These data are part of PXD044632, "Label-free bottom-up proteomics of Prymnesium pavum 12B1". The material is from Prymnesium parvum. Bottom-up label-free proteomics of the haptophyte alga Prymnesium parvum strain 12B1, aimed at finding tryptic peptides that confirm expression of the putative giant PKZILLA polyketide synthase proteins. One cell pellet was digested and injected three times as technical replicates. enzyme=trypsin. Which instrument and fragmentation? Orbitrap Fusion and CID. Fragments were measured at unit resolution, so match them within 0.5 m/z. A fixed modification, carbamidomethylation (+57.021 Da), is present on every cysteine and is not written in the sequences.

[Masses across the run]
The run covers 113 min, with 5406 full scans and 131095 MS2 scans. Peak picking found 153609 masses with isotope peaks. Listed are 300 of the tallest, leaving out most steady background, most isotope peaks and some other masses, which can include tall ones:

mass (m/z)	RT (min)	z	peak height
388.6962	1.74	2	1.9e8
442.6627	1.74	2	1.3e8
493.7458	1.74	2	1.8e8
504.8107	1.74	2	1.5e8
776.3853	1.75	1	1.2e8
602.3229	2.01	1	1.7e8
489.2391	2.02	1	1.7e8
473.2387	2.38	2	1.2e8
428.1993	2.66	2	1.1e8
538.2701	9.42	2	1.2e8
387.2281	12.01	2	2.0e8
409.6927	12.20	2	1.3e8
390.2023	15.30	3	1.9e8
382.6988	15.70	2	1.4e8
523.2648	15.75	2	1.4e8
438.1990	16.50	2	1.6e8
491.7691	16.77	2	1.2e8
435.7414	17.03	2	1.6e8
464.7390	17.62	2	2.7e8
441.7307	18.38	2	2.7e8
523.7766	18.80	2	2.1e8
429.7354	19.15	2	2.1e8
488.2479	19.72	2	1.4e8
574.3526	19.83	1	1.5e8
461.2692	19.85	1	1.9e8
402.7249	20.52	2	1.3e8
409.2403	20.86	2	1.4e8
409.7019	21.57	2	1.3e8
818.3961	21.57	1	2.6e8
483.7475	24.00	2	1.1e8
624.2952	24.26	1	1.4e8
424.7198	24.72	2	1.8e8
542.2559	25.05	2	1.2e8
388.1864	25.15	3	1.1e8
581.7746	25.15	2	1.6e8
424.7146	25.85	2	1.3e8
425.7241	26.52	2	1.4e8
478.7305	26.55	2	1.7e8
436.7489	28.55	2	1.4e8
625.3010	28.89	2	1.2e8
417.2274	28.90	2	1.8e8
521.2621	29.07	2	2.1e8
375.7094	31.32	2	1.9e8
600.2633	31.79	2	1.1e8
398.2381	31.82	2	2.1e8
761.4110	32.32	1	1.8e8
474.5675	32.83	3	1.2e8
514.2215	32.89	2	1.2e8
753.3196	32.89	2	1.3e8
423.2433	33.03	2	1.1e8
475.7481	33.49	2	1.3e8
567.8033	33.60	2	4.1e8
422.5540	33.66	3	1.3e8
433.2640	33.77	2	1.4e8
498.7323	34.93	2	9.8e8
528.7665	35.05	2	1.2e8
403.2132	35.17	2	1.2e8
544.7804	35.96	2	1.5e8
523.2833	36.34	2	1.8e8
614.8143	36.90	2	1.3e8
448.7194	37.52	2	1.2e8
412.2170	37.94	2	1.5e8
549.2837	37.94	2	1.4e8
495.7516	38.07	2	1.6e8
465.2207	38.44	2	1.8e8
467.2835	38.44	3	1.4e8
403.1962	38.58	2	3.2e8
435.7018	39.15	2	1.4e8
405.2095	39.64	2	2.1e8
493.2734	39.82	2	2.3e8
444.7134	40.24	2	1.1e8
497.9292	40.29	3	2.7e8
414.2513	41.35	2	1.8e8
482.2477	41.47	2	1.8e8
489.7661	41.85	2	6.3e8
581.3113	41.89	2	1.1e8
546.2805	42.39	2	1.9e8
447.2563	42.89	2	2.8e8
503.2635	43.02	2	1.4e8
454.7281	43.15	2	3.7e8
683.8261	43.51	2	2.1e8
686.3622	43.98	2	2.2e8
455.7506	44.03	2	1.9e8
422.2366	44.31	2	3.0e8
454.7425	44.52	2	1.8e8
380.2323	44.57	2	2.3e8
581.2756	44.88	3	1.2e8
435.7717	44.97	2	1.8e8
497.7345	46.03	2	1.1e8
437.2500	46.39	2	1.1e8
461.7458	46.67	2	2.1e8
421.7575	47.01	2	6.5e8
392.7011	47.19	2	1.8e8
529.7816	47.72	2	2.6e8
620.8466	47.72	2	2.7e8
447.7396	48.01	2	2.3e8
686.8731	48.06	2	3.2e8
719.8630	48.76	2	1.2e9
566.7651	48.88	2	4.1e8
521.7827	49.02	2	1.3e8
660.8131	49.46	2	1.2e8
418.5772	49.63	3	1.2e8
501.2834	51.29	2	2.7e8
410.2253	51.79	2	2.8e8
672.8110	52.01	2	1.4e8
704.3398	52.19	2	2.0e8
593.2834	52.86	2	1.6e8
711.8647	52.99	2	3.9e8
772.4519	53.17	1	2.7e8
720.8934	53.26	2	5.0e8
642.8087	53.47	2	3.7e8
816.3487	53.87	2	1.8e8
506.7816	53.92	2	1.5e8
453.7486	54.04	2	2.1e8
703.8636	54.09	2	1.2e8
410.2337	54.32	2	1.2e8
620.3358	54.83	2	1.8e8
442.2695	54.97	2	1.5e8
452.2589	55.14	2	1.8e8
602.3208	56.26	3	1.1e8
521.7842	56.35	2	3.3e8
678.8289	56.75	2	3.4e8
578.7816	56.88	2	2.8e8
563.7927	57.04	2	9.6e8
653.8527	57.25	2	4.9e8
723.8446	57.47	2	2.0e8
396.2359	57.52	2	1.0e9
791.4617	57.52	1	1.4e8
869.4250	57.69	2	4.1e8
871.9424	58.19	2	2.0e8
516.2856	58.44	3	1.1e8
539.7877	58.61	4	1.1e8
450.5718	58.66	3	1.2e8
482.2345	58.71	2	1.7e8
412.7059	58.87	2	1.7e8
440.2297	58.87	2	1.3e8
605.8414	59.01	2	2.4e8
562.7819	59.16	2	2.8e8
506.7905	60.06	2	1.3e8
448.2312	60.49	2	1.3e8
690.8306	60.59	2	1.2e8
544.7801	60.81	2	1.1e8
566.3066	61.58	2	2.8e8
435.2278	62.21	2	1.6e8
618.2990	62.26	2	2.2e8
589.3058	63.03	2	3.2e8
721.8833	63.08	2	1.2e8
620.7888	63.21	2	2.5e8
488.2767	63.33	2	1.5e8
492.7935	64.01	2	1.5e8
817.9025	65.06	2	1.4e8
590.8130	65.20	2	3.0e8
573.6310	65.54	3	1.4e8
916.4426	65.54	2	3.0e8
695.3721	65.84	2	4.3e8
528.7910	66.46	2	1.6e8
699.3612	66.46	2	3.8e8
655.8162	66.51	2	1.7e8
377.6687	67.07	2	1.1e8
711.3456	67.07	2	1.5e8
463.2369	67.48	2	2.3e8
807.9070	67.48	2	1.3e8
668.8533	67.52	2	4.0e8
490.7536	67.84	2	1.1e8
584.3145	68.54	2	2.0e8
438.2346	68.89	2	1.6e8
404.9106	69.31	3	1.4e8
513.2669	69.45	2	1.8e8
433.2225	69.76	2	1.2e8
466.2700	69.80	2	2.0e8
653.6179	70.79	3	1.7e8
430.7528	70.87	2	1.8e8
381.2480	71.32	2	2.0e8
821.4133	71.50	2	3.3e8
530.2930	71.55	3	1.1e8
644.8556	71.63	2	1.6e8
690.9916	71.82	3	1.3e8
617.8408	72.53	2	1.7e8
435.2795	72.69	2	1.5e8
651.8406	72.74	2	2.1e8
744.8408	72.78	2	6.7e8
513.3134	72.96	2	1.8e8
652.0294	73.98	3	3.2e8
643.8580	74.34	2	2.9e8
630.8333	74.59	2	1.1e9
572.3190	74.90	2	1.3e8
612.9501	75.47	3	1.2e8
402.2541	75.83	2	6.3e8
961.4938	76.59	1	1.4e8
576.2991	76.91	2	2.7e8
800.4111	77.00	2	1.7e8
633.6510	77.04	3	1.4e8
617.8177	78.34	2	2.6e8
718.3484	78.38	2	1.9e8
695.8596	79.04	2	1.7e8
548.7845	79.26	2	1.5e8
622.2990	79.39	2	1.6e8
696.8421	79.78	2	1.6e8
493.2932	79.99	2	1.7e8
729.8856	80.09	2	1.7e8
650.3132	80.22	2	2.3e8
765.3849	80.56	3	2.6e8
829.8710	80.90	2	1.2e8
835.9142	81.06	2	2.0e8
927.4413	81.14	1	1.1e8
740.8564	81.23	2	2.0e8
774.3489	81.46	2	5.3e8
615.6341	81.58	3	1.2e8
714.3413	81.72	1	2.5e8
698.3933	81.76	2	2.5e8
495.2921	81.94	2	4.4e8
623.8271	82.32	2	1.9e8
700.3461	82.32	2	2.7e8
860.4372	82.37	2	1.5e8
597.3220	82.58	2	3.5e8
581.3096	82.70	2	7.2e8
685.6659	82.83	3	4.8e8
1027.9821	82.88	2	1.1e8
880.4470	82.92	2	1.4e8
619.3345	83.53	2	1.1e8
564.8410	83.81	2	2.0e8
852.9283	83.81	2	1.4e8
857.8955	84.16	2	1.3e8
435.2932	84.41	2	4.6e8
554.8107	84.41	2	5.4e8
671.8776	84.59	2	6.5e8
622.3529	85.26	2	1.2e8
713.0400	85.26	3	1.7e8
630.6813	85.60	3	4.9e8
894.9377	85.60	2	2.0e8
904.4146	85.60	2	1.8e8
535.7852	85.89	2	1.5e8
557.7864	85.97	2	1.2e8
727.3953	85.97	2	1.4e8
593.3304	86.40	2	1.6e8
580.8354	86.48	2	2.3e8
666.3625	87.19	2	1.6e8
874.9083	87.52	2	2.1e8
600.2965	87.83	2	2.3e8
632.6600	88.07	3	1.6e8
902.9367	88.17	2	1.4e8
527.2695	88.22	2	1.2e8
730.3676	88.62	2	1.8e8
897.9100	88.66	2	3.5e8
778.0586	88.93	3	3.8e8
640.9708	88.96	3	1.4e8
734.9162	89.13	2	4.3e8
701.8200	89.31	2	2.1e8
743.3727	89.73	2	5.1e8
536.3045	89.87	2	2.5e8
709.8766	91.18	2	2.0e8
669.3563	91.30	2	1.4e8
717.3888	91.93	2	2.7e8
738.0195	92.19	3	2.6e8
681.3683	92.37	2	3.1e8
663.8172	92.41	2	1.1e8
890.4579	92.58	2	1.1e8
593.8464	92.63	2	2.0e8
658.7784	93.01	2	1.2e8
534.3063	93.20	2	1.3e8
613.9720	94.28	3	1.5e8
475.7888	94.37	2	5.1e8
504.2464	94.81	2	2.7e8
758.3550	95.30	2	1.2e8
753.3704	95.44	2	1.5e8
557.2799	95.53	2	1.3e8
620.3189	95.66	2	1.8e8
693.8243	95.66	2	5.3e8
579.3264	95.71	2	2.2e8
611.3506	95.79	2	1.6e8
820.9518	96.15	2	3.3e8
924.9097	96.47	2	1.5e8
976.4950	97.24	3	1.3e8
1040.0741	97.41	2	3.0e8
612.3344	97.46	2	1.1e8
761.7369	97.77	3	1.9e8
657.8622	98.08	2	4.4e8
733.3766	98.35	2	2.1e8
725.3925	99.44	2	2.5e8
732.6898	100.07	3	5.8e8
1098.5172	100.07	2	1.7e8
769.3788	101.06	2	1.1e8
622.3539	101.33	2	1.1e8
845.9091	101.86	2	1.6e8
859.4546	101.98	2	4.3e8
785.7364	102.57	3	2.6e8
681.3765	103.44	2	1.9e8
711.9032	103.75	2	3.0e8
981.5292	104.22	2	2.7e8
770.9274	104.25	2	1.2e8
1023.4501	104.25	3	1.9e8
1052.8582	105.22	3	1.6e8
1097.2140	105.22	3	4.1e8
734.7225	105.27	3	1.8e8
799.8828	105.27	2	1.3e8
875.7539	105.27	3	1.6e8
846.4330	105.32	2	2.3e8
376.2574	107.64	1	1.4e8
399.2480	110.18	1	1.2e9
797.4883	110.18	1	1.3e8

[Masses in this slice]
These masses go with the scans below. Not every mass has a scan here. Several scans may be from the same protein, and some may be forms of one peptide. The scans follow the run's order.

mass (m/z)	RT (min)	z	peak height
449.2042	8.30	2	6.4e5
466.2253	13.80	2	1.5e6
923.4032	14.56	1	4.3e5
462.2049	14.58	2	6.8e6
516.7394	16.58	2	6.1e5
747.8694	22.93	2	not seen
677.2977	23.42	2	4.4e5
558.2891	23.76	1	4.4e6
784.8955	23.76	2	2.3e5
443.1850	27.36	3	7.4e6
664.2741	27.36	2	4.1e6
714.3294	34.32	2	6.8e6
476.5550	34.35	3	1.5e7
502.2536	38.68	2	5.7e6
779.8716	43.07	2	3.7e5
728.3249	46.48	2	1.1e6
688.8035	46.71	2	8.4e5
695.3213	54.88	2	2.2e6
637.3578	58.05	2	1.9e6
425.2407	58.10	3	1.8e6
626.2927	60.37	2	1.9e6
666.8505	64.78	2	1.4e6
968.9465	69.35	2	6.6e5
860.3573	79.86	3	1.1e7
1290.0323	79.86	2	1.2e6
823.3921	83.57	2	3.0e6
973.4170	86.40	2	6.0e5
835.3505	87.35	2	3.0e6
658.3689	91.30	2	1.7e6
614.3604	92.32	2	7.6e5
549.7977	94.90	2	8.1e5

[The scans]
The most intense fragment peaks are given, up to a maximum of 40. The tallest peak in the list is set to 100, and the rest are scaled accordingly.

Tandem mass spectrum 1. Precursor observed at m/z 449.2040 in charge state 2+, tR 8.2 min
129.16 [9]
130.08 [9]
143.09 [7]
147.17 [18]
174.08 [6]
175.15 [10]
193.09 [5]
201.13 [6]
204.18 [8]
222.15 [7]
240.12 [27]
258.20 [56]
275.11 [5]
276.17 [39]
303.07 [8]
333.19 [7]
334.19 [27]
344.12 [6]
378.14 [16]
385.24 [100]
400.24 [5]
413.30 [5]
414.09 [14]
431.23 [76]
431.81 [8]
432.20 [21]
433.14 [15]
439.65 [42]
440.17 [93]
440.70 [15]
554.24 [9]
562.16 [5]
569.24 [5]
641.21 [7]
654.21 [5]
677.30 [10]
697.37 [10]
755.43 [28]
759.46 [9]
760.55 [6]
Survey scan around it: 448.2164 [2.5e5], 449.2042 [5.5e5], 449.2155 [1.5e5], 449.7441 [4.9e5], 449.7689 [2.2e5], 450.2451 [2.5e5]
Peak labels: 143.09 = b2, 175.15 = y1, 240.12 = b3-NH3, 258.20 = y2-H2O, 276.17 = y2, 344.12 = b4, 378.14 = y6++, 431.23 = a5, 440.17 = precursor-H2O++, 554.24 = y4, 641.21 = y5, 755.43 = y6
Ranking:
- AANSDYTR: 99%
Source protein: TLC domain-containing protein (AB1Y20_008687, A0AB34ISD7)

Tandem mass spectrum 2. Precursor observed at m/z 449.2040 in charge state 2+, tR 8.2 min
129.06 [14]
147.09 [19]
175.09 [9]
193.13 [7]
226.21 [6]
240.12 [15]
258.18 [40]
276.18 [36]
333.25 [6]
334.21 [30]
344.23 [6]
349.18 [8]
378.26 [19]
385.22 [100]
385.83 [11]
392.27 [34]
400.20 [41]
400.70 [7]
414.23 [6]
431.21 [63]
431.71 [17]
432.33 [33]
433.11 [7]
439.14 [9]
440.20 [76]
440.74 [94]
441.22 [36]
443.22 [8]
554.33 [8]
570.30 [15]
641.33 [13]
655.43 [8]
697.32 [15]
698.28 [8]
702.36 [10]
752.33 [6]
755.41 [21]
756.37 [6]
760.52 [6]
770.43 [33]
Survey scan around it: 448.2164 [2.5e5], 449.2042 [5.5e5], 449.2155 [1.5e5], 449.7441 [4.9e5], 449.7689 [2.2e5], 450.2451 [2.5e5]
Same precursor as scan 1 and at about the same time. The peaks in common include that scan's b4, y1, y2, y4, y5, y6 and y6++.
Peak labels: 175.09 = y1, 240.12 = b3-NH3, 258.18 = y2-H2O, 276.18 = y2, 344.23 = b4, 378.26 = y6++, 439.14 = y3, 440.20 = precursor-H2O++, 554.33 = y4, 641.33 = y5, 755.41 = y6, 756.37 = y6 iso1
Ranking:
- AANSDYTR: 99%
Source protein: TLC domain-containing protein (AB1Y20_008687, A0AB34ISD7)

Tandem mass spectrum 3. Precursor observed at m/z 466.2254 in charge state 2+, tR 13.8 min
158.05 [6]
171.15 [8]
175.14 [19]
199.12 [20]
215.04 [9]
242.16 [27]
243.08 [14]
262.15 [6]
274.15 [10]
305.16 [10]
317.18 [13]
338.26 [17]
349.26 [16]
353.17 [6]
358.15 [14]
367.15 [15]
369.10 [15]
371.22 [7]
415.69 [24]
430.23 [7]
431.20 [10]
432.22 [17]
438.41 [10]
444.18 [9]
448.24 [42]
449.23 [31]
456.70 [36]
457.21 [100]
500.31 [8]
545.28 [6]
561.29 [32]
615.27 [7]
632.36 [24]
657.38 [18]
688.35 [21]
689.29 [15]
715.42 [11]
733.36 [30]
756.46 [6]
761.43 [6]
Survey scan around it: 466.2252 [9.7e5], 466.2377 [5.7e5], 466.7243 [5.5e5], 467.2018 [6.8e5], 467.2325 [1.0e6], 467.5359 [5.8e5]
Peak labels: 158.05 = y1-NH3, 171.15 = a2, 175.14 = y1, 199.12 = b2, 317.18 = y3, 353.17 = b4-H2O, 367.15 = y7++, 371.22 = b4, 415.69 = y8++, 432.22 = y4, 457.21 = precursor-H2O++, 500.31 = b5, 561.29 = y5, 632.36 = y6, 733.36 = y7
Ranking:
- TPTAEDAAR: 99%
Source protein: Response regulatory domain-containing protein (AB1Y20_001880, A0AB34J7U9)

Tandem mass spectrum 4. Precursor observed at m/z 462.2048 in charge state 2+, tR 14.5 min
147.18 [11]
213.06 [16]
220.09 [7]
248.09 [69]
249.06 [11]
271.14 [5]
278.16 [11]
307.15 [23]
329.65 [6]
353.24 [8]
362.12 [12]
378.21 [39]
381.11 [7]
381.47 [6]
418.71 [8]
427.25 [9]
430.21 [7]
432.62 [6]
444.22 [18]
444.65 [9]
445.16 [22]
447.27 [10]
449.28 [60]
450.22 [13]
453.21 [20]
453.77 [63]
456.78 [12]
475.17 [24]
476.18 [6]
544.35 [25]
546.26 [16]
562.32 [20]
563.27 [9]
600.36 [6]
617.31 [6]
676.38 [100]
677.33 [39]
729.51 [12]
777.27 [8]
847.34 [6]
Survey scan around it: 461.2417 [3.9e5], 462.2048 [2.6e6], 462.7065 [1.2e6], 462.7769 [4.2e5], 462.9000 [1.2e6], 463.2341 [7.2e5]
Peak labels: 147.18 = y1, 220.09 = a2, 248.09 = b2, 307.15 = y2, 362.12 = b3, 378.21 = y3, 418.71 = y7++, 447.27 = a4, 449.28 = y4, 450.22 = y4 iso1, 453.21 = precursor-H2O++, 475.17 = b4, 476.18 = b4 iso1, 544.35 = y5-H2O, 546.26 = b5, 562.32 = y5, 563.27 = y5 iso1, 600.36 = b6-NH3, 617.31 = b6, 676.38 = y6, 677.33 = y6 iso1, 777.27 = b7
Ranking:
- SCNLAACK: 99%
Source protein: ShKT domain-containing protein (AB1Y20_010548, A0AB34IRD8)

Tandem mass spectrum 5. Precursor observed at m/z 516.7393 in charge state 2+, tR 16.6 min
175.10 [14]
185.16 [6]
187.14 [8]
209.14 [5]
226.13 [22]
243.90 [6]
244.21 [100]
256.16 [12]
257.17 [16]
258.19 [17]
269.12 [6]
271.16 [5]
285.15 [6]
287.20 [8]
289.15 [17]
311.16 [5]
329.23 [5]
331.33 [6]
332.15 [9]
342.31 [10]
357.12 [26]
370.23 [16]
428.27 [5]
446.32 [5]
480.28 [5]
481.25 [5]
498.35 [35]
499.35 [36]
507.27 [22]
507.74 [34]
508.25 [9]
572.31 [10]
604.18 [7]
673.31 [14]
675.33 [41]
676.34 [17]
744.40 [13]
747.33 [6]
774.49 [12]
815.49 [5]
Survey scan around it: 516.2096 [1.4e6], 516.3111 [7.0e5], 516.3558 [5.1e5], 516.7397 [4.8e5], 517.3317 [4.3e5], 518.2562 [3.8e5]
Peak labels: 226.13 = y2-H2O, 244.21 = y2, 258.19 = y5++, 271.16 = b3-H2O, 289.15 = b3, 332.15 = a4, 507.74 = precursor-H2O++, 572.31 = y6, 673.31 = y7, 744.40 = y8, 815.49 = y9
Ranking:
- CGAATGGDVPK: 99%
Source protein: Uncharacterized protein (AB1Y20_014574, A0AB34ICF1)

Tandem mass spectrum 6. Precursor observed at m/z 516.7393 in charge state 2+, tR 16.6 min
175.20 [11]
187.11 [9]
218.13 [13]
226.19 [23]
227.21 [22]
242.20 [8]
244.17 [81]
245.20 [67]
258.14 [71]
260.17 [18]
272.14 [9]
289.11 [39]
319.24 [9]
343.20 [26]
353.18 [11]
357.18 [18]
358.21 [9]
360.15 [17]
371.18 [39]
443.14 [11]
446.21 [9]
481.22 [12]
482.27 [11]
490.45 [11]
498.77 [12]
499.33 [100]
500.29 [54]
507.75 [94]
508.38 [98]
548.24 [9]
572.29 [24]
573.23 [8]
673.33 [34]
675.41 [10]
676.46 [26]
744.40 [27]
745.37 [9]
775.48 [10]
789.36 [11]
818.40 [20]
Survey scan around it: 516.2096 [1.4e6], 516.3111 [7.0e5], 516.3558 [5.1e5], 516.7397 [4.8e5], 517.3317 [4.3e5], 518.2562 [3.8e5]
The same precursor as scan 5 and at about the same time. Shared peaks include that scan's b3, y2, y5++, y6, y7 and y8.
Peak labels: 218.13 = b2, 226.19 = y2-H2O, 244.17 = y2, 258.14 = y5++, 289.11 = b3, 343.20 = y3, 360.15 = b4, 443.14 = b5-H2O, 507.75 = precursor-H2O++, 572.29 = y6, 573.23 = y6 iso1, 673.33 = y7, 744.40 = y8, 745.37 = y8 iso1, 789.36 = b9
Ranking:
- CGAATGGDVPK: 99%
Source protein: Uncharacterized protein (AB1Y20_014574, A0AB34ICF1)

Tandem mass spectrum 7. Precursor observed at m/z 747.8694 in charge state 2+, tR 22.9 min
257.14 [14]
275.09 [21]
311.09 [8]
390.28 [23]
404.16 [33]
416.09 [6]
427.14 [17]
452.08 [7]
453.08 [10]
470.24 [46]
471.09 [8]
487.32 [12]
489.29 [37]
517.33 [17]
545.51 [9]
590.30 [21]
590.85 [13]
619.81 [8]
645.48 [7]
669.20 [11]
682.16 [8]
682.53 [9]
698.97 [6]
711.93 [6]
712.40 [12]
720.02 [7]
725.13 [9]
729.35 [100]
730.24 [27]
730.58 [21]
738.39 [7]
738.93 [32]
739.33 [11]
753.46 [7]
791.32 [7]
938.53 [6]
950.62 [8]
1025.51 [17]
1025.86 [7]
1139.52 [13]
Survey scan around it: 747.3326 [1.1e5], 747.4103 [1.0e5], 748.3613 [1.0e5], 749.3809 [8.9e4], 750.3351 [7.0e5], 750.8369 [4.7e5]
Peak labels: 257.14 = b3, 453.08 = b5-NH3, 470.24 = b5, 471.09 = b5 iso1, 545.51 = y4, 619.81 = y11++, 682.53 = y5, 712.40 = y13++, 738.93 = precursor-H2O++, 753.46 = y6, 938.53 = y8, 950.62 = b10, 1025.51 = y9, 1139.52 = y10
Ranking:
- ANAVNSNAAHEQLR: 99%
Source protein: Uncharacterized protein (AB1Y20_011194, A0AB34INW5)

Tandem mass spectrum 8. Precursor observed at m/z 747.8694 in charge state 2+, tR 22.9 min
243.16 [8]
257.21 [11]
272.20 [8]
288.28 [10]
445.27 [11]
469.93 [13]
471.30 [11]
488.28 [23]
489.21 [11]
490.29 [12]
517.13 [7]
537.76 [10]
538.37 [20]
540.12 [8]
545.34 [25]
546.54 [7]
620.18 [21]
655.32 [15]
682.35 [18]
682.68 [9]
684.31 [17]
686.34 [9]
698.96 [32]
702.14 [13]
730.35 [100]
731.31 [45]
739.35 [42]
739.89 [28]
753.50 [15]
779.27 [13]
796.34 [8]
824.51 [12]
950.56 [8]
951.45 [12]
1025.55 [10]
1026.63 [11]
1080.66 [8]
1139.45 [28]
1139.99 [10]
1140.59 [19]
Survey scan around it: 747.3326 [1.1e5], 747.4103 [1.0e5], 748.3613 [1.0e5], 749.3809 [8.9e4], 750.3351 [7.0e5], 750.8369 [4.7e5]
Same precursor as scan 7 and at about the same time. The peaks in common include scan 7's b3, b10, y4, y5, y6, y9 and y10.
Peak labels: 257.21 = b3, 288.28 = y2, 469.93 = y8++, 540.12 = b6-NH3, 545.34 = y4, 655.32 = y12++, 682.35 = y5, 739.35 = precursor-H2O++, 753.50 = y6, 796.34 = b9-NH3, 824.51 = y7, 950.56 = b10, 1025.55 = y9, 1139.45 = y10
Ranking:
- ANAVNSNAAHEQLR: 99%
Source protein: Uncharacterized protein (AB1Y20_011194, A0AB34INW5)

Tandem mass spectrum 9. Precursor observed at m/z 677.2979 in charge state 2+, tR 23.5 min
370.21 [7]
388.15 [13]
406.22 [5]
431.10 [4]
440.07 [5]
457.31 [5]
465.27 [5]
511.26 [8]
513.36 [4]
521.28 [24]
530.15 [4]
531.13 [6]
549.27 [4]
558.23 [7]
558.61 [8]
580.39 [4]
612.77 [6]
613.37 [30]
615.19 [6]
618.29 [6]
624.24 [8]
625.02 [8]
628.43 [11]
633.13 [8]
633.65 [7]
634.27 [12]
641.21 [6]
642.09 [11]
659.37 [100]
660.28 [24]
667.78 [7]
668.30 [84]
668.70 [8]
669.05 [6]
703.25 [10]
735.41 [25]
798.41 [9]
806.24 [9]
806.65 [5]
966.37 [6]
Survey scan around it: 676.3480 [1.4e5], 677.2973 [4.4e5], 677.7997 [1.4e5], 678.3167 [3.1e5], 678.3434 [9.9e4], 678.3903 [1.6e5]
Peak labels: 370.21 = b4-H2O, 388.15 = b4, 406.22 = y4, 521.28 = y5, 530.15 = b5-H2O, 531.13 = b5-NH3, 613.37 = y12++, 634.27 = y6, 668.30 = precursor-H2O++, 703.25 = b7-NH3, 735.41 = y7, 966.37 = y9
Ranking:
- QGSDCATIDTASK: 99%
Source protein: Uncharacterized protein (AB1Y20_011194, A0AB34INW5)

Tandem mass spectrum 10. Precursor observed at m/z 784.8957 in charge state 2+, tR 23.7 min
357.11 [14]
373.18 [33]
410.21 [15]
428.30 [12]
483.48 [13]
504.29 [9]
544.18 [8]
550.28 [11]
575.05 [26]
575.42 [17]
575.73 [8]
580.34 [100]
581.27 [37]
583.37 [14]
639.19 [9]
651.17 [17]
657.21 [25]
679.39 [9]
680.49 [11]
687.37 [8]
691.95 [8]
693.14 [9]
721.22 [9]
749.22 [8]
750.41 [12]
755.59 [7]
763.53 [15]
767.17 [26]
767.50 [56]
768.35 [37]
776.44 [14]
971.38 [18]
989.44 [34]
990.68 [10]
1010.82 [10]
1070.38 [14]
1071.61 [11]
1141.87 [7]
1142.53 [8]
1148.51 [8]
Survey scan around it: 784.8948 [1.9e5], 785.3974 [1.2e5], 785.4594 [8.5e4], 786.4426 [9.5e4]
Peak labels: 357.11 = b4, 410.21 = b5-H2O, 428.30 = b5, 483.48 = y5 or y11-H2O++, 580.34 = y6, 581.27 = y6 iso1, 651.17 = y7, 971.38 = b12-H2O, 989.44 = b12, 1070.38 = y12
Ranking:
- TPSAAASGSSTAPPPAAK: 90%
Source protein: Bromo domain-containing protein (AB1Y20_023504, A0AB34JE46)

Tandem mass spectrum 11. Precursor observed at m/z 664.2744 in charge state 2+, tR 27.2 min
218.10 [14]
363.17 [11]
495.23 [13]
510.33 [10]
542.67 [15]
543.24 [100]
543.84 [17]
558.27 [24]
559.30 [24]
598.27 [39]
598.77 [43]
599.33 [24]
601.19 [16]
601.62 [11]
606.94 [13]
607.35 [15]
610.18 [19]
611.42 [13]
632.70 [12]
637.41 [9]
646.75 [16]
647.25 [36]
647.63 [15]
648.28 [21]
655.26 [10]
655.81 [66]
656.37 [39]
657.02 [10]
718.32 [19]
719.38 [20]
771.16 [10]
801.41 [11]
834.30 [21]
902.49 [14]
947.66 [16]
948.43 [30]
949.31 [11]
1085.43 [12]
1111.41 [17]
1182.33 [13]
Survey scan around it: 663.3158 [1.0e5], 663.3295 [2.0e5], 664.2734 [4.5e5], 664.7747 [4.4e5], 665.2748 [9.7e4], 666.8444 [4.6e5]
Peak labels: 218.10 = y2, 363.17 = b3-H2O, 495.23 = b4, 542.67 = y9++, 558.27 = y5, 606.94 = y10++, 610.18 = b5, 655.26 = precursor-H2O++, 718.32 = y6
Ranking:
- DQHNDCPGWAK: 99%
Source protein: ShKT domain-containing protein (AB1Y20_010548, A0AB34IRD8)

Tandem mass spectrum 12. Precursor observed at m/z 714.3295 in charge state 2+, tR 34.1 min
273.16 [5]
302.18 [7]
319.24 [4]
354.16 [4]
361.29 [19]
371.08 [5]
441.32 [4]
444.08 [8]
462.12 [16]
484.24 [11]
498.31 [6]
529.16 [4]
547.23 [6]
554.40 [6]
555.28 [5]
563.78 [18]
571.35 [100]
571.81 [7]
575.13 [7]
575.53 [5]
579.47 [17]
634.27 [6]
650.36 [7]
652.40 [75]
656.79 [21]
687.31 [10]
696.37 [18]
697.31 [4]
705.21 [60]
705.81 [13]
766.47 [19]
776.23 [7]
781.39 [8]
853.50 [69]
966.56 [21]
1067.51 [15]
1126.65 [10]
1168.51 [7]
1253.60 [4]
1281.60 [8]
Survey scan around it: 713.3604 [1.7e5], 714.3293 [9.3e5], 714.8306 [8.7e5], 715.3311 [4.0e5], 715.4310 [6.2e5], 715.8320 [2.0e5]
Peak labels: 302.18 = b3, 361.29 = y3, 444.08 = b4-H2O, 462.12 = b4, 484.24 = y9++, 498.31 = y4, 547.23 = a5, 563.78 = y10++, 575.13 = b5, 652.40 = y6, 656.79 = y12++, 705.21 = precursor-H2O++, 766.47 = y7, 776.23 = b7, 853.50 = y8, 966.56 = y9, 1067.51 = b10, 1126.65 = y10, 1168.51 = b11, 1253.60 = a12, 1281.60 = b12
Ranking:
- DGECISNPGHTLK: 99%
Source protein: ShKT domain-containing protein (AB1Y20_010548, A0AB34IRD8)

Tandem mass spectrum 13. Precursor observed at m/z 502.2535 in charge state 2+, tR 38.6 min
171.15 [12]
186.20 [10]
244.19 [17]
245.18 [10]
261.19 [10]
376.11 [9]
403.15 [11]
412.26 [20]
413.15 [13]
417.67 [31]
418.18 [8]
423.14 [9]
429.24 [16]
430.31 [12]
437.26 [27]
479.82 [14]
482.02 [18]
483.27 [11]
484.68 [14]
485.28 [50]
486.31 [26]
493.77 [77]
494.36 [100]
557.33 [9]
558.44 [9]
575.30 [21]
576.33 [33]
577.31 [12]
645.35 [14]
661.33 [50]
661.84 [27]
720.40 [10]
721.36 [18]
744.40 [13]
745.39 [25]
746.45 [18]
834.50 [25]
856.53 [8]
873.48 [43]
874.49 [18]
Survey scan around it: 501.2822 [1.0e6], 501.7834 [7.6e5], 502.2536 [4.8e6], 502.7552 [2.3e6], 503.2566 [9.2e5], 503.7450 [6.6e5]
Peak labels: 261.19 = y2, 376.11 = y3, 412.26 = b5-NH3, 429.24 = b5, 557.33 = y5-H2O, 575.30 = y5, 745.39 = y7
Ranking:
- SGNGLAKDEL: 99%
Source protein: ShKT domain-containing protein (AB1Y20_010548, A0AB34IRD8)

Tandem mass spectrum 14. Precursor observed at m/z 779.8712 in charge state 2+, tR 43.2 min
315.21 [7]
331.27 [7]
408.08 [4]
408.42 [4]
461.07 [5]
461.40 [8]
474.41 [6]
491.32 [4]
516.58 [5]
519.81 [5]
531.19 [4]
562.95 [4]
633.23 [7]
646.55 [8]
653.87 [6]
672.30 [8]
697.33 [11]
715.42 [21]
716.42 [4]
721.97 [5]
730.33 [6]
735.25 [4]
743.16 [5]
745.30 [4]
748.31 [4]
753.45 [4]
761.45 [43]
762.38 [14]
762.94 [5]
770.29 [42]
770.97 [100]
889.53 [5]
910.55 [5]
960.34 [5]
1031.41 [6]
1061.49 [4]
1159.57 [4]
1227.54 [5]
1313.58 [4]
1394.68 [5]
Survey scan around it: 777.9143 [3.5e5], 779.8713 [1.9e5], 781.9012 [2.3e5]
Peak labels: 646.55 = y6, 770.97 = precursor-H2O++, 889.53 = y8, 960.34 = y9, 1031.41 = y10, 1159.57 = y12, 1313.58 = b15
Ranking:
- DAAAAGAAADKAEAEAR: 90%
Source protein: Mono(ADP-ribosyl)transferase (AB1Y20_022418, A0AB34JHW2)

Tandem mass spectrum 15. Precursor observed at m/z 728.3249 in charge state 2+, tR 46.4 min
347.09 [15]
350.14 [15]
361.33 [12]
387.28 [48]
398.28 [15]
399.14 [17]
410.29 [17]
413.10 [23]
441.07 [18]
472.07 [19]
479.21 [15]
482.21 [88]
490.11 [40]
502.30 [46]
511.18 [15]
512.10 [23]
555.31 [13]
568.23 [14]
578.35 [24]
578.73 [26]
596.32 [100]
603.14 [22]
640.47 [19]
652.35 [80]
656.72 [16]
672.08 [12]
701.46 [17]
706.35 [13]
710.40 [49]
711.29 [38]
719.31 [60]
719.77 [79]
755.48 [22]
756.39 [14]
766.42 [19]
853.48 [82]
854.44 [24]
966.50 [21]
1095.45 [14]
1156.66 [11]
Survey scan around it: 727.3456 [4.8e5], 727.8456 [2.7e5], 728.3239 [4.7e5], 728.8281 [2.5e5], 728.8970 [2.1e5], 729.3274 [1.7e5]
Relative to scan 12, the neutral mass is about 27.99 Da heavier. Shared peaks include scan 12's y3, y6, y7, y8, y9 and y12++. Moved by the same mass: that scan's b4 to 490.11, b5 to 603.14, b10 to 1095.45.
Peak labels: 361.33 = y3, 472.07 = b4-H2O, 490.11 = b4, 555.31 = y5, 603.14 = b5, 652.35 = y6, 656.72 = y12++, 719.77 = precursor-H2O++, 766.42 = y7, 853.48 = y8, 854.44 = y8 iso1, 966.50 = y9, 1095.45 = b10
Ranking:
- (fo)-DGECISNPGHTLK: 85%
Source protein: ShKT domain-containing protein (AB1Y20_010548, A0AB34IRD8)

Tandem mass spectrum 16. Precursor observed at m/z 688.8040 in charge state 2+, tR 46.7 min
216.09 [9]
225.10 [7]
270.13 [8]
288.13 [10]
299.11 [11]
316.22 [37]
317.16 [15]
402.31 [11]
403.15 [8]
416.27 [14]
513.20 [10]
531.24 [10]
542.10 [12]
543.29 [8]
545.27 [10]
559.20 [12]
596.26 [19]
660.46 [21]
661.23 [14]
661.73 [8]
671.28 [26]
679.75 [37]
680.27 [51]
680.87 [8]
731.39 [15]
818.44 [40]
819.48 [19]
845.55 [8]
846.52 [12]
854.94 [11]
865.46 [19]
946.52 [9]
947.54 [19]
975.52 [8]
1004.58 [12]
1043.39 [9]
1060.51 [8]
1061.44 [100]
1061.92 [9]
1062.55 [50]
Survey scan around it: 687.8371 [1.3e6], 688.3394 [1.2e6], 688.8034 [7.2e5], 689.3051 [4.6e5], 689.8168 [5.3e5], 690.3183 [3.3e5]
Peak labels: 288.13 = a2, 299.11 = y3-H2O or b2-NH3, 316.22 = b2, 402.31 = a4, 416.27 = y4, 531.24 = a5 or y11++, 545.27 = y5, 559.20 = b5, 660.46 = y6, 679.75 = precursor-H2O++, 731.39 = y7, 818.44 = y8, 819.48 = y8 iso1, 947.54 = y9, 1004.58 = y10, 1060.51 = b10, 1061.44 = y11
Ranking:
- WEGGESADEVAAR: 99%
Source protein: Phosphoglycerate mutase (2,3-diphosphoglycerate-dependent) (AB1Y20_008215, A0AB34IVY1)

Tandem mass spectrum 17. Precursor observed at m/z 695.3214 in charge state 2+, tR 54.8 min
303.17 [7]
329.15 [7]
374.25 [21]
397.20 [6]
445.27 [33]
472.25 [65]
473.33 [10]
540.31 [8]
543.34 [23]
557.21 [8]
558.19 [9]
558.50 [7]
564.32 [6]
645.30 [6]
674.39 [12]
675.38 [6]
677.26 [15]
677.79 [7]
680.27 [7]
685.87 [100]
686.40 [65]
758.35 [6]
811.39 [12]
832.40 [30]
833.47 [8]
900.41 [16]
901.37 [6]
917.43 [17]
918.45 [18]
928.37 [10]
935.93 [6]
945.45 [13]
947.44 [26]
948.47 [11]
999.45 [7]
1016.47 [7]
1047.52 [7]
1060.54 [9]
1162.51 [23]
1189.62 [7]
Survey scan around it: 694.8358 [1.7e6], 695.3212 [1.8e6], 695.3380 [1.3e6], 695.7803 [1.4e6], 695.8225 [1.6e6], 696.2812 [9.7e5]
Peak labels: 303.17 = y2, 374.25 = y3, 445.27 = y4, 472.25 = b4, 473.33 = b4 iso1, 540.31 = y5-H2O, 558.19 = y5, 685.87 = precursor-H2O++, 758.35 = y7, 832.40 = b7, 833.47 = b7 iso1, 900.41 = y8-H2O, 917.43 = a8, 918.45 = y8, 928.37 = b8-NH3, 945.45 = b8, 999.45 = b9-NH3, 1016.47 = b9, 1047.52 = y9, 1162.51 = y10
Ranking:
- NLDECEALAAQR: 99%
Source protein: peptidylprolyl isomerase (AB1Y20_005427, A0AB34J6I3)

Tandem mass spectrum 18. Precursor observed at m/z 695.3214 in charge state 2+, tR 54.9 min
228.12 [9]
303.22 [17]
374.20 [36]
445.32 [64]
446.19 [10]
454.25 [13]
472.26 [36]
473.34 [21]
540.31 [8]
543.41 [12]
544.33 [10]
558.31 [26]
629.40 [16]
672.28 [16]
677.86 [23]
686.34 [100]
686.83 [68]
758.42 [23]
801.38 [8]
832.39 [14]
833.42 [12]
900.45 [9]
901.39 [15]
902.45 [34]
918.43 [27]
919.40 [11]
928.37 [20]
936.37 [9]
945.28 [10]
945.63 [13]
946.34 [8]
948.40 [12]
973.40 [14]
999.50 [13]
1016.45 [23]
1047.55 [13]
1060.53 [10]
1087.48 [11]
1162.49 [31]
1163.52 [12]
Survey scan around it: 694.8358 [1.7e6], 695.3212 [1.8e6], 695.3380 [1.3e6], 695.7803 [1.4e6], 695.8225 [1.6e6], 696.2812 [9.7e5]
Same precursor as scan 17 and at about the same time. Shared peaks include scan 17's y2, y3, y4, y5, y7, y8, y9 and y10.
Peak labels: 228.12 = b2, 303.22 = y2, 374.20 = y3, 445.32 = y4, 446.19 = y4 iso1, 454.25 = b4-H2O, 472.26 = b4, 540.31 = y5-H2O, 558.31 = y5, 629.40 = y6, 686.34 = precursor-H2O++, 758.42 = y7, 832.39 = b7, 900.45 = y8-H2O, 918.43 = y8, 919.40 = y8 iso1, 928.37 = b8-NH3, 945.28 = b8, 999.50 = b9-NH3, 1016.45 = b9, 1047.55 = y9, 1087.48 = b10, 1162.49 = y10, 1163.52 = y10 iso1
Ranking:
- NLDECEALAAQR: 99%
Source protein: peptidylprolyl isomerase (AB1Y20_005427, A0AB34J6I3)

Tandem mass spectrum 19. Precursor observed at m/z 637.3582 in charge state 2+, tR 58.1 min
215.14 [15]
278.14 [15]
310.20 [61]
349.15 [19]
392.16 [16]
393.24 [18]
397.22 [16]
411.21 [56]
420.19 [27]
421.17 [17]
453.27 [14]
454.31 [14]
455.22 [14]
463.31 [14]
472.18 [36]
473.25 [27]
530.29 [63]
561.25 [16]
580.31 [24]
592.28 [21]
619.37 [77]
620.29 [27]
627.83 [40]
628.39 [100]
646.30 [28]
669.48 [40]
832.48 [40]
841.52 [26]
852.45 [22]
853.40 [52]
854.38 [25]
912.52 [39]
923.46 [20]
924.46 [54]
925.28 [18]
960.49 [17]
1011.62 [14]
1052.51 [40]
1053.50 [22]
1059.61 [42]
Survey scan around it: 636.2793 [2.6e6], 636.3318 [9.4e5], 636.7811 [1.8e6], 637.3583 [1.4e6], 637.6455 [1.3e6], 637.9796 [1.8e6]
Peak labels: 215.14 = b2, 472.18 = b5-H2O, 530.29 = y10++, 628.39 = precursor-H2O++, 669.48 = y6, 841.52 = y8, 912.52 = y9, 1059.61 = y10
Ranking:
- TIFAGDPLSKPK: 90%
Source protein: TLC domain-containing protein (AB1Y20_008687, A0AB34ISD7)

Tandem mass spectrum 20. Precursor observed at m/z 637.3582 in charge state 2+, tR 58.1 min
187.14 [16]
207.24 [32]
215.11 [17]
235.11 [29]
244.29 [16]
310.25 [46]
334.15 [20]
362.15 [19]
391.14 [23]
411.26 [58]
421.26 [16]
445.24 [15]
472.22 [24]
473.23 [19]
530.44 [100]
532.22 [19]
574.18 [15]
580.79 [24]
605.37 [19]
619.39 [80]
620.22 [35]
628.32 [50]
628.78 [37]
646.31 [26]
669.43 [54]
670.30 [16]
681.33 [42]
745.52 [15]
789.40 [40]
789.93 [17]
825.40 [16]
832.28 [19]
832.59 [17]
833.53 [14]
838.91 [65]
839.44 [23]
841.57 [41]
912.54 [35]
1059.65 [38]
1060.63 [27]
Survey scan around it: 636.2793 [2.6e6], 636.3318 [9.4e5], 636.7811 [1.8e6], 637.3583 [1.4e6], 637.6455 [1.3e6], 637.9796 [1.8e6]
The same precursor as scan 19 and at about the same time. Shared peaks include scan 19's b2, y6, y8, y9, y10 and y10++.
Peak labels: 187.14 = a2, 215.11 = b2, 244.29 = y2, 334.15 = a3, 362.15 = b3, 421.26 = y8++, 472.22 = b5-H2O, 530.44 = y10++, 605.37 = b6, 628.32 = precursor-H2O++, 669.43 = y6, 670.30 = y6 iso1, 841.57 = y8, 912.54 = y9, 1059.65 = y10, 1060.63 = y10 iso1
Ranking:
- TIFAGDPLSKPK: 90%
Source protein: TLC domain-containing protein (AB1Y20_008687, A0AB34ISD7)

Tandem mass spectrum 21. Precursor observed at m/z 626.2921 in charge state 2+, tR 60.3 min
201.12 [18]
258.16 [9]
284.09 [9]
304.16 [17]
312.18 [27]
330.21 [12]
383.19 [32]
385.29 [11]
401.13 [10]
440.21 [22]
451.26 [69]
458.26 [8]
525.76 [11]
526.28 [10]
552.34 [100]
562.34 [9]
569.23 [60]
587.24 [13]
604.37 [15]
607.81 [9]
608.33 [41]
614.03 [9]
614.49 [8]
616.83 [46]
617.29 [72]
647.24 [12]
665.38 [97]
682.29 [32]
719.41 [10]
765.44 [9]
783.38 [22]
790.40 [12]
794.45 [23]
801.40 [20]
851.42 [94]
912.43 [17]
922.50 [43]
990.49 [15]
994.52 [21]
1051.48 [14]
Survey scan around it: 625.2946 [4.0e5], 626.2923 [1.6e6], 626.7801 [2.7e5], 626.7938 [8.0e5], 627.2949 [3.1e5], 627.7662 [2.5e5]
Peak labels: 201.12 = b2, 304.16 = y2, 312.18 = b3-H2O, 330.21 = b3, 383.19 = b4-H2O, 401.13 = b4, 440.21 = b5-H2O, 451.26 = y3, 458.26 = b5, 526.28 = y9++, 552.34 = y4, 569.23 = b6-H2O, 587.24 = b6, 617.29 = precursor-H2O++, 665.38 = y5, 682.29 = b7-H2O, 783.38 = b8-H2O, 794.45 = y6, 801.40 = b8, 851.42 = y7, 922.50 = y8, 1051.48 = y9
Ranking:
- EAEAGELTFER: 99%
Source protein: peptidylprolyl isomerase (AB1Y20_005427, A0AB34J6I3)

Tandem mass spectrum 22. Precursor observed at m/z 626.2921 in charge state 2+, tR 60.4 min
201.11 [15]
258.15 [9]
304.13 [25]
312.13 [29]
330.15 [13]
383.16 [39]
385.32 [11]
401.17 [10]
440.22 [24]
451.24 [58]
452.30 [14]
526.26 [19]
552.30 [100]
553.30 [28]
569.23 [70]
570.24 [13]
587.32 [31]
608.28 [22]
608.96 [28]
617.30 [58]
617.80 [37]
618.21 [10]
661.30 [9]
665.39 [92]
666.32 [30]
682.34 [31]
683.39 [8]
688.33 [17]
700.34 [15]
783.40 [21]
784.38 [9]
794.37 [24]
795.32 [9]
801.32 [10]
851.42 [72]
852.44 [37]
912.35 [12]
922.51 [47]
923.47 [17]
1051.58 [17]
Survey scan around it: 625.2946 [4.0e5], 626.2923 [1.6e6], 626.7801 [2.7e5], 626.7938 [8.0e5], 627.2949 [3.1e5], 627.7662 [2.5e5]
The same precursor as scan 21 and at about the same time. Recurring here: that scan's y3, y4, y5, y6, y7, y8, y9 and y9++.
Peak labels: 201.11 = b2, 304.13 = y2, 312.13 = b3-H2O, 330.15 = b3, 383.16 = b4-H2O, 401.17 = b4, 440.22 = b5-H2O, 451.24 = y3, 452.30 = y3 iso1, 526.26 = y9++, 552.30 = y4, 553.30 = y4 iso1, 569.23 = b6-H2O, 570.24 = b6-H2O iso1, 587.32 = b6, 617.30 = precursor-H2O++, 665.39 = y5, 666.32 = y5 iso1, 682.34 = b7-H2O, 683.39 = b7-H2O iso1, 700.34 = b7, 783.40 = b8-H2O, 784.38 = b8-H2O iso1, 794.37 = y6, 795.32 = y6 iso1, 801.32 = b8, 851.42 = y7, 852.44 = y7 iso1, 922.51 = y8, 923.47 = y8 iso1, 1051.58 = y9
Ranking:
- EAEAGELTFER: 99%
Source protein: peptidylprolyl isomerase (AB1Y20_005427, A0AB34J6I3)

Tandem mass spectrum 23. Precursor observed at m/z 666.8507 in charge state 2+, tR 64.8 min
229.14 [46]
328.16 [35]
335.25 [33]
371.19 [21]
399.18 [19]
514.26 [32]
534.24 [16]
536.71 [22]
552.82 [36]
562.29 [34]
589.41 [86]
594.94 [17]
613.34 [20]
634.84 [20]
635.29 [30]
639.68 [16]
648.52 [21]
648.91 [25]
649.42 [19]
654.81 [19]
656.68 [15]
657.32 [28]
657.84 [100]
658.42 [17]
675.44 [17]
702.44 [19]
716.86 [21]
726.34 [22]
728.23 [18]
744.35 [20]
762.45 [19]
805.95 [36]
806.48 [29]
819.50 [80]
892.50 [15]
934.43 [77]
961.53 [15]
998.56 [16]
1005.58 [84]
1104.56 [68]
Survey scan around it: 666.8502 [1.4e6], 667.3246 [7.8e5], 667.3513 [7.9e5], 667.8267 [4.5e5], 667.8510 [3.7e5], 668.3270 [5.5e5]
Peak labels: 229.14 = b2, 328.16 = b3, 335.25 = y3, 371.19 = a4, 399.18 = b4, 514.26 = b5, 552.82 = y11++, 562.29 = y5, 657.84 = precursor-H2O++, 675.44 = y6, 744.35 = y7-H2O, 762.45 = y7, 819.50 = y8, 934.43 = y9, 998.56 = b10, 1005.58 = y10, 1104.56 = y11
Ranking:
- VEVADGSINLSTK: 99%
Source protein: S1 motif domain-containing protein (AB1Y20_001338, A0AB34K7I3)

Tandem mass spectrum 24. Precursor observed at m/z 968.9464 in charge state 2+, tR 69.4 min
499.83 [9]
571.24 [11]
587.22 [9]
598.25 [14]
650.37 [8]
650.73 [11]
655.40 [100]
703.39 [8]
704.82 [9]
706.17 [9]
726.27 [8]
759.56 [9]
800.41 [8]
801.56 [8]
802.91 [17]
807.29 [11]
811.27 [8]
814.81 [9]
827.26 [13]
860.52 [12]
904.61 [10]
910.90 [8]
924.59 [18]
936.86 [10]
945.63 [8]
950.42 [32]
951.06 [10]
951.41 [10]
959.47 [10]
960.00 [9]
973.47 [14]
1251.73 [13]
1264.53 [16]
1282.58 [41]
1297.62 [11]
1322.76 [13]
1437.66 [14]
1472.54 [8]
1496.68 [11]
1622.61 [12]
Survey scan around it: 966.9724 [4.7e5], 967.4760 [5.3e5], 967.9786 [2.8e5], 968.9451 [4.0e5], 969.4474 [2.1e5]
Peak labels: 587.22 = a6, 598.25 = y6, 655.40 = y7, 860.52 = b9, 960.00 = precursor-H2O++, 1251.73 = y12, 1264.53 = b12-H2O, 1282.58 = b12, 1322.76 = y13, 1437.66 = y14, 1622.61 = b16
Ranking:
- TLADVDASSCYVGPDAPAK: 90%
Source protein: Mono(ADP-ribosyl)transferase (AB1Y20_022418, A0AB34JHW2)

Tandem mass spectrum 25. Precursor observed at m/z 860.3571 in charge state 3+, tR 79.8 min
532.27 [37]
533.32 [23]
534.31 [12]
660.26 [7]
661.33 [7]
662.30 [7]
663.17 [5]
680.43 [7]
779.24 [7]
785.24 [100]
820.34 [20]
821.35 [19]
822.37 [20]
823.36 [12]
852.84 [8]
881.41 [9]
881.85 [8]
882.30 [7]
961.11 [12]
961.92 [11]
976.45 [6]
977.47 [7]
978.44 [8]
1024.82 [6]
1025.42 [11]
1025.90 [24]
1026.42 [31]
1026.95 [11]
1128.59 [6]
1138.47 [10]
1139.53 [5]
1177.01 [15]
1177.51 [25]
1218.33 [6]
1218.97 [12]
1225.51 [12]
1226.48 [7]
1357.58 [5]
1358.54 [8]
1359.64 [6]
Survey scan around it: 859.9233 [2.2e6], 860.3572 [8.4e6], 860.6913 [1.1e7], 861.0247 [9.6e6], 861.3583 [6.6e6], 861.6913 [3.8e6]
Peak labels: 532.27 = y4, 660.26 = y5, 662.30 = b6, 820.34 = y6, 976.45 = y8, 1025.42 = y17++, 1026.42 = b9
Ranking:
- DNPGFMNLHCAVSCGVCQPQCK: 90%
Source protein: ShKT domain-containing protein (AB1Y20_010548, A0AB34IRD8)

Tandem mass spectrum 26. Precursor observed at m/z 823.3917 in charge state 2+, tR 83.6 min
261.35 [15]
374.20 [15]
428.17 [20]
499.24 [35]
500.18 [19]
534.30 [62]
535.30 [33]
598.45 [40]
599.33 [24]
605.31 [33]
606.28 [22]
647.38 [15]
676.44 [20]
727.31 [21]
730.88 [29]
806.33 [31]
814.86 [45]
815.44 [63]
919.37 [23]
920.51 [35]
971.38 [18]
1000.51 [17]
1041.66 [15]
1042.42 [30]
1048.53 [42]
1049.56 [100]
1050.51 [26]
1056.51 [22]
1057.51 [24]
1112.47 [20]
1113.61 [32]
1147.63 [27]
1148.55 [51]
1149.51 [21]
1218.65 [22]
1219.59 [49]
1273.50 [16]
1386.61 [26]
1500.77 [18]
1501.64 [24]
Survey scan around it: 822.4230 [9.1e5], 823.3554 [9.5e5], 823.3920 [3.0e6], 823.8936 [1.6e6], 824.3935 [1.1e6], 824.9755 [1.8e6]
Peak labels: 261.35 = y2, 374.20 = y3, 428.17 = b5, 499.24 = b6, 534.30 = y4, 598.45 = b7, 605.31 = y5, 676.44 = y6, 727.31 = b8, 814.86 = precursor-H2O++, 919.37 = y8, 1041.66 = b11, 1048.53 = y9, 1112.47 = b12, 1147.63 = y10, 1218.65 = y11
Ranking:
- ADIGAAVENEAACLNK: 99%
Source protein: peptidylprolyl isomerase (AB1Y20_005427, A0AB34J6I3)

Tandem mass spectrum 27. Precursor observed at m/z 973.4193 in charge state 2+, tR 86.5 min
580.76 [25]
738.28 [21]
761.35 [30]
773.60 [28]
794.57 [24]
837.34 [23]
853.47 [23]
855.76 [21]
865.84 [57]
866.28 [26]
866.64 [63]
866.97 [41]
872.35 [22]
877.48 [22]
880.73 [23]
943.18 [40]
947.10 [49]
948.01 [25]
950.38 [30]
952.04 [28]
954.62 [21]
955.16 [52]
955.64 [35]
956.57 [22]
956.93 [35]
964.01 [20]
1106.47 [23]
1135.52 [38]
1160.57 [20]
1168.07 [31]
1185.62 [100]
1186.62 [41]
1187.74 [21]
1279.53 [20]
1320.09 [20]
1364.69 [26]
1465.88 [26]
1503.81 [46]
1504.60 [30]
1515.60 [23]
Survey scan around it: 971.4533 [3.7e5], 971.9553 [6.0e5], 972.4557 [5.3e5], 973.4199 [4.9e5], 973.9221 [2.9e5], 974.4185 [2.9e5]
Peak labels: 872.35 = y16++, 950.38 = y9, 1135.52 = y11, 1465.88 = y14, 1515.60 = b13
Ranking:
- MAFMDSQNADQFEAAAAK: 90%
Source protein: Uncharacterized protein (AB1Y20_011194, A0AB34INW5)

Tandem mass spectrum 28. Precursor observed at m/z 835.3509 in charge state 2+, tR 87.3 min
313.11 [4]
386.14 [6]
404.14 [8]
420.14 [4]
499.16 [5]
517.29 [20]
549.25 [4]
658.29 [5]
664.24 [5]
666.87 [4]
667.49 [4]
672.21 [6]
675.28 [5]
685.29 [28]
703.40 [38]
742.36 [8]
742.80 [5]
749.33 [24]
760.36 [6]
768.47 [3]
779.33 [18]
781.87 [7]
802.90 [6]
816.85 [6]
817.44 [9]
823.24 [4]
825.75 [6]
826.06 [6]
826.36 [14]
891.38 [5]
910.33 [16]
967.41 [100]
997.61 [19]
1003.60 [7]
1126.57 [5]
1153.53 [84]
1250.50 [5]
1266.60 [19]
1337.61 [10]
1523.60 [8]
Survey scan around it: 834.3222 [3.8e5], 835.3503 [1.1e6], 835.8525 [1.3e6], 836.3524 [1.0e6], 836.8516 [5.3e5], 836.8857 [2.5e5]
Peak labels: 386.14 = b4-H2O, 404.14 = b4, 420.14 = y3, 499.16 = b5-H2O, 517.29 = b5, 549.25 = y4, 664.24 = y5, 675.28 = a6, 685.29 = b6-H2O, 703.40 = b6, 742.36 = b7-H2O, 749.33 = y12++, 760.36 = b7, 779.33 = y6, 826.36 = precursor-H2O++, 891.38 = b8, 910.33 = y7, 967.41 = y8, 1153.53 = y9, 1250.50 = b11, 1266.60 = y10, 1337.61 = y11, 1523.60 = b13
Ranking:
- TACALWGMDDECIK: 99%
Source protein: ShKT domain-containing protein (AB1Y20_010548, A0AB34IRD8)

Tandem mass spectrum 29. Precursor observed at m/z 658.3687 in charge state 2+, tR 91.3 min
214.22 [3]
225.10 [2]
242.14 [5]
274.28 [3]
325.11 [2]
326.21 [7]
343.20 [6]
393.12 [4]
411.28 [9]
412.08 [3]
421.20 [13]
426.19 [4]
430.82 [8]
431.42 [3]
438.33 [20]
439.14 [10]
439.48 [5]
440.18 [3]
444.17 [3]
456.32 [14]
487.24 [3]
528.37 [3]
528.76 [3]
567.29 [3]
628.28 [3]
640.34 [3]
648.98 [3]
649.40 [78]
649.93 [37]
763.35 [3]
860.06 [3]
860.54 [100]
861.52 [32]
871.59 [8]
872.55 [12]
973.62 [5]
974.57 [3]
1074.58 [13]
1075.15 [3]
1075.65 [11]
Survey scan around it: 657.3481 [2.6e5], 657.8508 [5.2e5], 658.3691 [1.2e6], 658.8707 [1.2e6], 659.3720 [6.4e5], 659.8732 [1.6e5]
Peak labels: 214.22 = a2, 225.10 = b2-NH3, 242.14 = b2, 274.28 = y2, 325.11 = b3-H2O, 326.21 = b3-NH3, 343.20 = b3, 430.82 = y8++, 438.33 = b4-H2O, 456.32 = b4, 487.24 = y9++, 763.35 = y7, 860.54 = y8, 861.52 = y8 iso1, 973.62 = y9, 974.57 = y9 iso1, 1074.58 = y10
Ranking:
- QITLPGGEFVVR: 99%
Source protein: Thymidylate synthase (AB1Y20_015531, A0AB34K397)

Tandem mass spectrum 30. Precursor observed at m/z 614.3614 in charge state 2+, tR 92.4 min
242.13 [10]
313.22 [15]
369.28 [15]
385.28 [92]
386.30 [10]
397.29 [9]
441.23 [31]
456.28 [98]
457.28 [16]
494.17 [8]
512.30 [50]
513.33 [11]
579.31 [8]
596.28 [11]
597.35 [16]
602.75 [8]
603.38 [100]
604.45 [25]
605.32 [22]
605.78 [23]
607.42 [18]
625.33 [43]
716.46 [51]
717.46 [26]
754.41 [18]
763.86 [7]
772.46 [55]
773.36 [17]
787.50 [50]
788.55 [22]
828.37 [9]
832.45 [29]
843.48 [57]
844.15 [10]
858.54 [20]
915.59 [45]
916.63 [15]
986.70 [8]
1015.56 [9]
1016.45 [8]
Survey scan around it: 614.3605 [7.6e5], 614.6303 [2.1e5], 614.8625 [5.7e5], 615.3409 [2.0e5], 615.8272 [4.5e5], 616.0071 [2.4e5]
Peak labels: 242.13 = b3, 313.22 = b4, 385.28 = y3, 386.30 = y3 iso1, 441.23 = b6, 456.28 = y4, 457.28 = y4 iso1, 512.30 = b7, 513.33 = b7 iso1, 597.35 = a8, 603.38 = y5, 604.45 = y5 iso1, 607.42 = b8-H2O, 625.33 = b8, 716.46 = y6, 717.46 = y6 iso1, 754.41 = b9-H2O, 772.46 = b9, 773.36 = b9 iso1, 787.50 = y7, 788.55 = y7 iso1, 843.48 = b10, 858.54 = y8, 915.59 = y9, 916.63 = y9 iso1, 986.70 = y10
Ranking:
- LGAAGAALFAPLR: 99%
Source protein: Mono(ADP-ribosyl)transferase (AB1Y20_022418, A0AB34JHW2)

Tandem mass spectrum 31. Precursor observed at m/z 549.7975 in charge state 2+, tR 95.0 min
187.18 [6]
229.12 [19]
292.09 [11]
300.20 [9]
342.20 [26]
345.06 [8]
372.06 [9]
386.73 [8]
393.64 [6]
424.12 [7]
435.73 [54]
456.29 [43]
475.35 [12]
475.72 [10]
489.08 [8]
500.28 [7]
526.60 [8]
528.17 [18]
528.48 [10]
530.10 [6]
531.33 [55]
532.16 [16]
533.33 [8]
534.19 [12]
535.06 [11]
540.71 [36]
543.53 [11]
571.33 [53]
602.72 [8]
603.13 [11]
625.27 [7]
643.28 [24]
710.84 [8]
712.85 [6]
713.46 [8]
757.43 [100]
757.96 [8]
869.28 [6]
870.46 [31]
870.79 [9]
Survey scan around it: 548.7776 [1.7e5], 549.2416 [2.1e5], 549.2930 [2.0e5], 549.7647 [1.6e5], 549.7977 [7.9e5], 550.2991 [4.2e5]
Peak labels: 229.12 = b2, 342.20 = b3, 435.73 = y7++, 456.29 = y4, 500.28 = a4, 528.17 = b4, 540.71 = precursor-H2O++, 571.33 = y5, 625.27 = b5-H2O, 643.28 = b5, 757.43 = y6, 870.46 = y7
Ranking:
- IDIWDPALR: 99%
Source protein: Endonuclease/exonuclease/phosphatase domain-containing protein (AB1Y20_020302, A0AB34JXS2)

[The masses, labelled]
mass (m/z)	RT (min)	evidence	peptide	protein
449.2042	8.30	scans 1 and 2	AANSDYTR	TLC domain-containing protein (A0AB34ISD7)
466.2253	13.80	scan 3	TPTAEDAAR	Response regulatory domain-containing protein (A0AB34J7U9)
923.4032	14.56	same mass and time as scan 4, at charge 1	SCNLAACK	ShKT domain-containing protein (A0AB34IRD8)
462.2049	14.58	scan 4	SCNLAACK	ShKT domain-containing protein (A0AB34IRD8)
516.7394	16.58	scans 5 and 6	CGAATGGDVPK	Uncharacterized protein (A0AB34ICF1)
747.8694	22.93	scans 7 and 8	ANAVNSNAAHEQLR	Uncharacterized protein (A0AB34INW5)
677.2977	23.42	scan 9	QGSDCATIDTASK	Uncharacterized protein (A0AB34INW5)
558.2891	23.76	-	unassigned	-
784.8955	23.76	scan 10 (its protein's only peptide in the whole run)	TPSAAASGSSTAPPPAAK	Bromo domain-containing protein (A0AB34JE46) (rests on one peptide)
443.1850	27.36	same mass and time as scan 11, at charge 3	DQHNDCPGWAK	ShKT domain-containing protein (A0AB34IRD8)
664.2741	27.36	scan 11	DQHNDCPGWAK	ShKT domain-containing protein (A0AB34IRD8)
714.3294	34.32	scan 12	DGECISNPGHTLK	ShKT domain-containing protein (A0AB34IRD8)
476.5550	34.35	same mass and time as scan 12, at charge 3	DGECISNPGHTLK	ShKT domain-containing protein (A0AB34IRD8)
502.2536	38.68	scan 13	SGNGLAKDEL	ShKT domain-containing protein (A0AB34IRD8)
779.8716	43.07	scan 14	DAAAAGAAADKAEAEAR	Mono(ADP-ribosyl)transferase (A0AB34JHW2)
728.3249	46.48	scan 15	(fo)-DGECISNPGHTLK	ShKT domain-containing protein (A0AB34IRD8)
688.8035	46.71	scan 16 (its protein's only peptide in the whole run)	WEGGESADEVAAR	Phosphoglycerate mutase (2,3-diphosphoglycerate-dependent) (A0AB34IVY1) (rests on one peptide)
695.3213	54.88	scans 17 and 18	NLDECEALAAQR	peptidylprolyl isomerase (A0AB34J6I3)
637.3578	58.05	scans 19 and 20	TIFAGDPLSKPK	TLC domain-containing protein (A0AB34ISD7)
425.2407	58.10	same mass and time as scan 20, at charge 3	TIFAGDPLSKPK	TLC domain-containing protein (A0AB34ISD7)
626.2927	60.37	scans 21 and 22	EAEAGELTFER	peptidylprolyl isomerase (A0AB34J6I3)
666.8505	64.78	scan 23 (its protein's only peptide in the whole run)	VEVADGSINLSTK	S1 motif domain-containing protein (A0AB34K7I3) (rests on one peptide)
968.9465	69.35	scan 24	TLADVDASSCYVGPDAPAK	Mono(ADP-ribosyl)transferase (A0AB34JHW2)
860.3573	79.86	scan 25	DNPGFMNLHCAVSCGVCQPQCK	ShKT domain-containing protein (A0AB34IRD8)
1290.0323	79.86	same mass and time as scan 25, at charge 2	DNPGFMNLHCAVSCGVCQPQCK	ShKT domain-containing protein (A0AB34IRD8)
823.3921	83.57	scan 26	ADIGAAVENEAACLNK	peptidylprolyl isomerase (A0AB34J6I3)
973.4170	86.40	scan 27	MAFMDSQNADQFEAAAAK	Uncharacterized protein (A0AB34INW5)
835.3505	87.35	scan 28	TACALWGMDDECIK	ShKT domain-containing protein (A0AB34IRD8)
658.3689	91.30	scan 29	QITLPGGEFVVR	Thymidylate synthase (A0AB34K397)
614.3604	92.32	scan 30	LGAAGAALFAPLR	Mono(ADP-ribosyl)transferase (A0AB34JHW2)
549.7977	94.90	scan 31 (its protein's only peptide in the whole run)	IDIWDPALR	Endonuclease/exonuclease/phosphatase domain-containing protein (A0AB34JXS2) (rests on one peptide)

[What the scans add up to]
- Scans 1, 2, 19 and 20: 2 peptides of TLC domain-containing protein (AB1Y20_008687, A0AB34ISD7). These scans cover residues 68-79 and 275-282 of its 367 residues.
- Scans 4, 11, 12, 13, 15, 25 and 28: 6 peptides of ShKT domain-containing protein (AB1Y20_010548, A0AB34IRD8). These scans cover residues 119-164, 169-176, 186-199 and 262-271 of its 271 residues.
- Scans 7, 8, 9 and 27: 3 peptides of Uncharacterized protein (AB1Y20_011194, A0AB34INW5). These scans cover residues 95-107, 1723-1736 and 1921-1938 of its 3128 residues.
- Scans 14, 24 and 30: 3 peptides of Mono(ADP-ribosyl)transferase (AB1Y20_022418, A0AB34JHW2). These scans cover residues 598-614, 845-863 and 884-896 of its 1302 residues.
- Scans 17, 18, 21, 22 and 26: 3 peptides of peptidylprolyl isomerase (AB1Y20_005427, A0AB34J6I3). These scans cover residues 84-95, 100-110 and 224-239 of its 299 residues.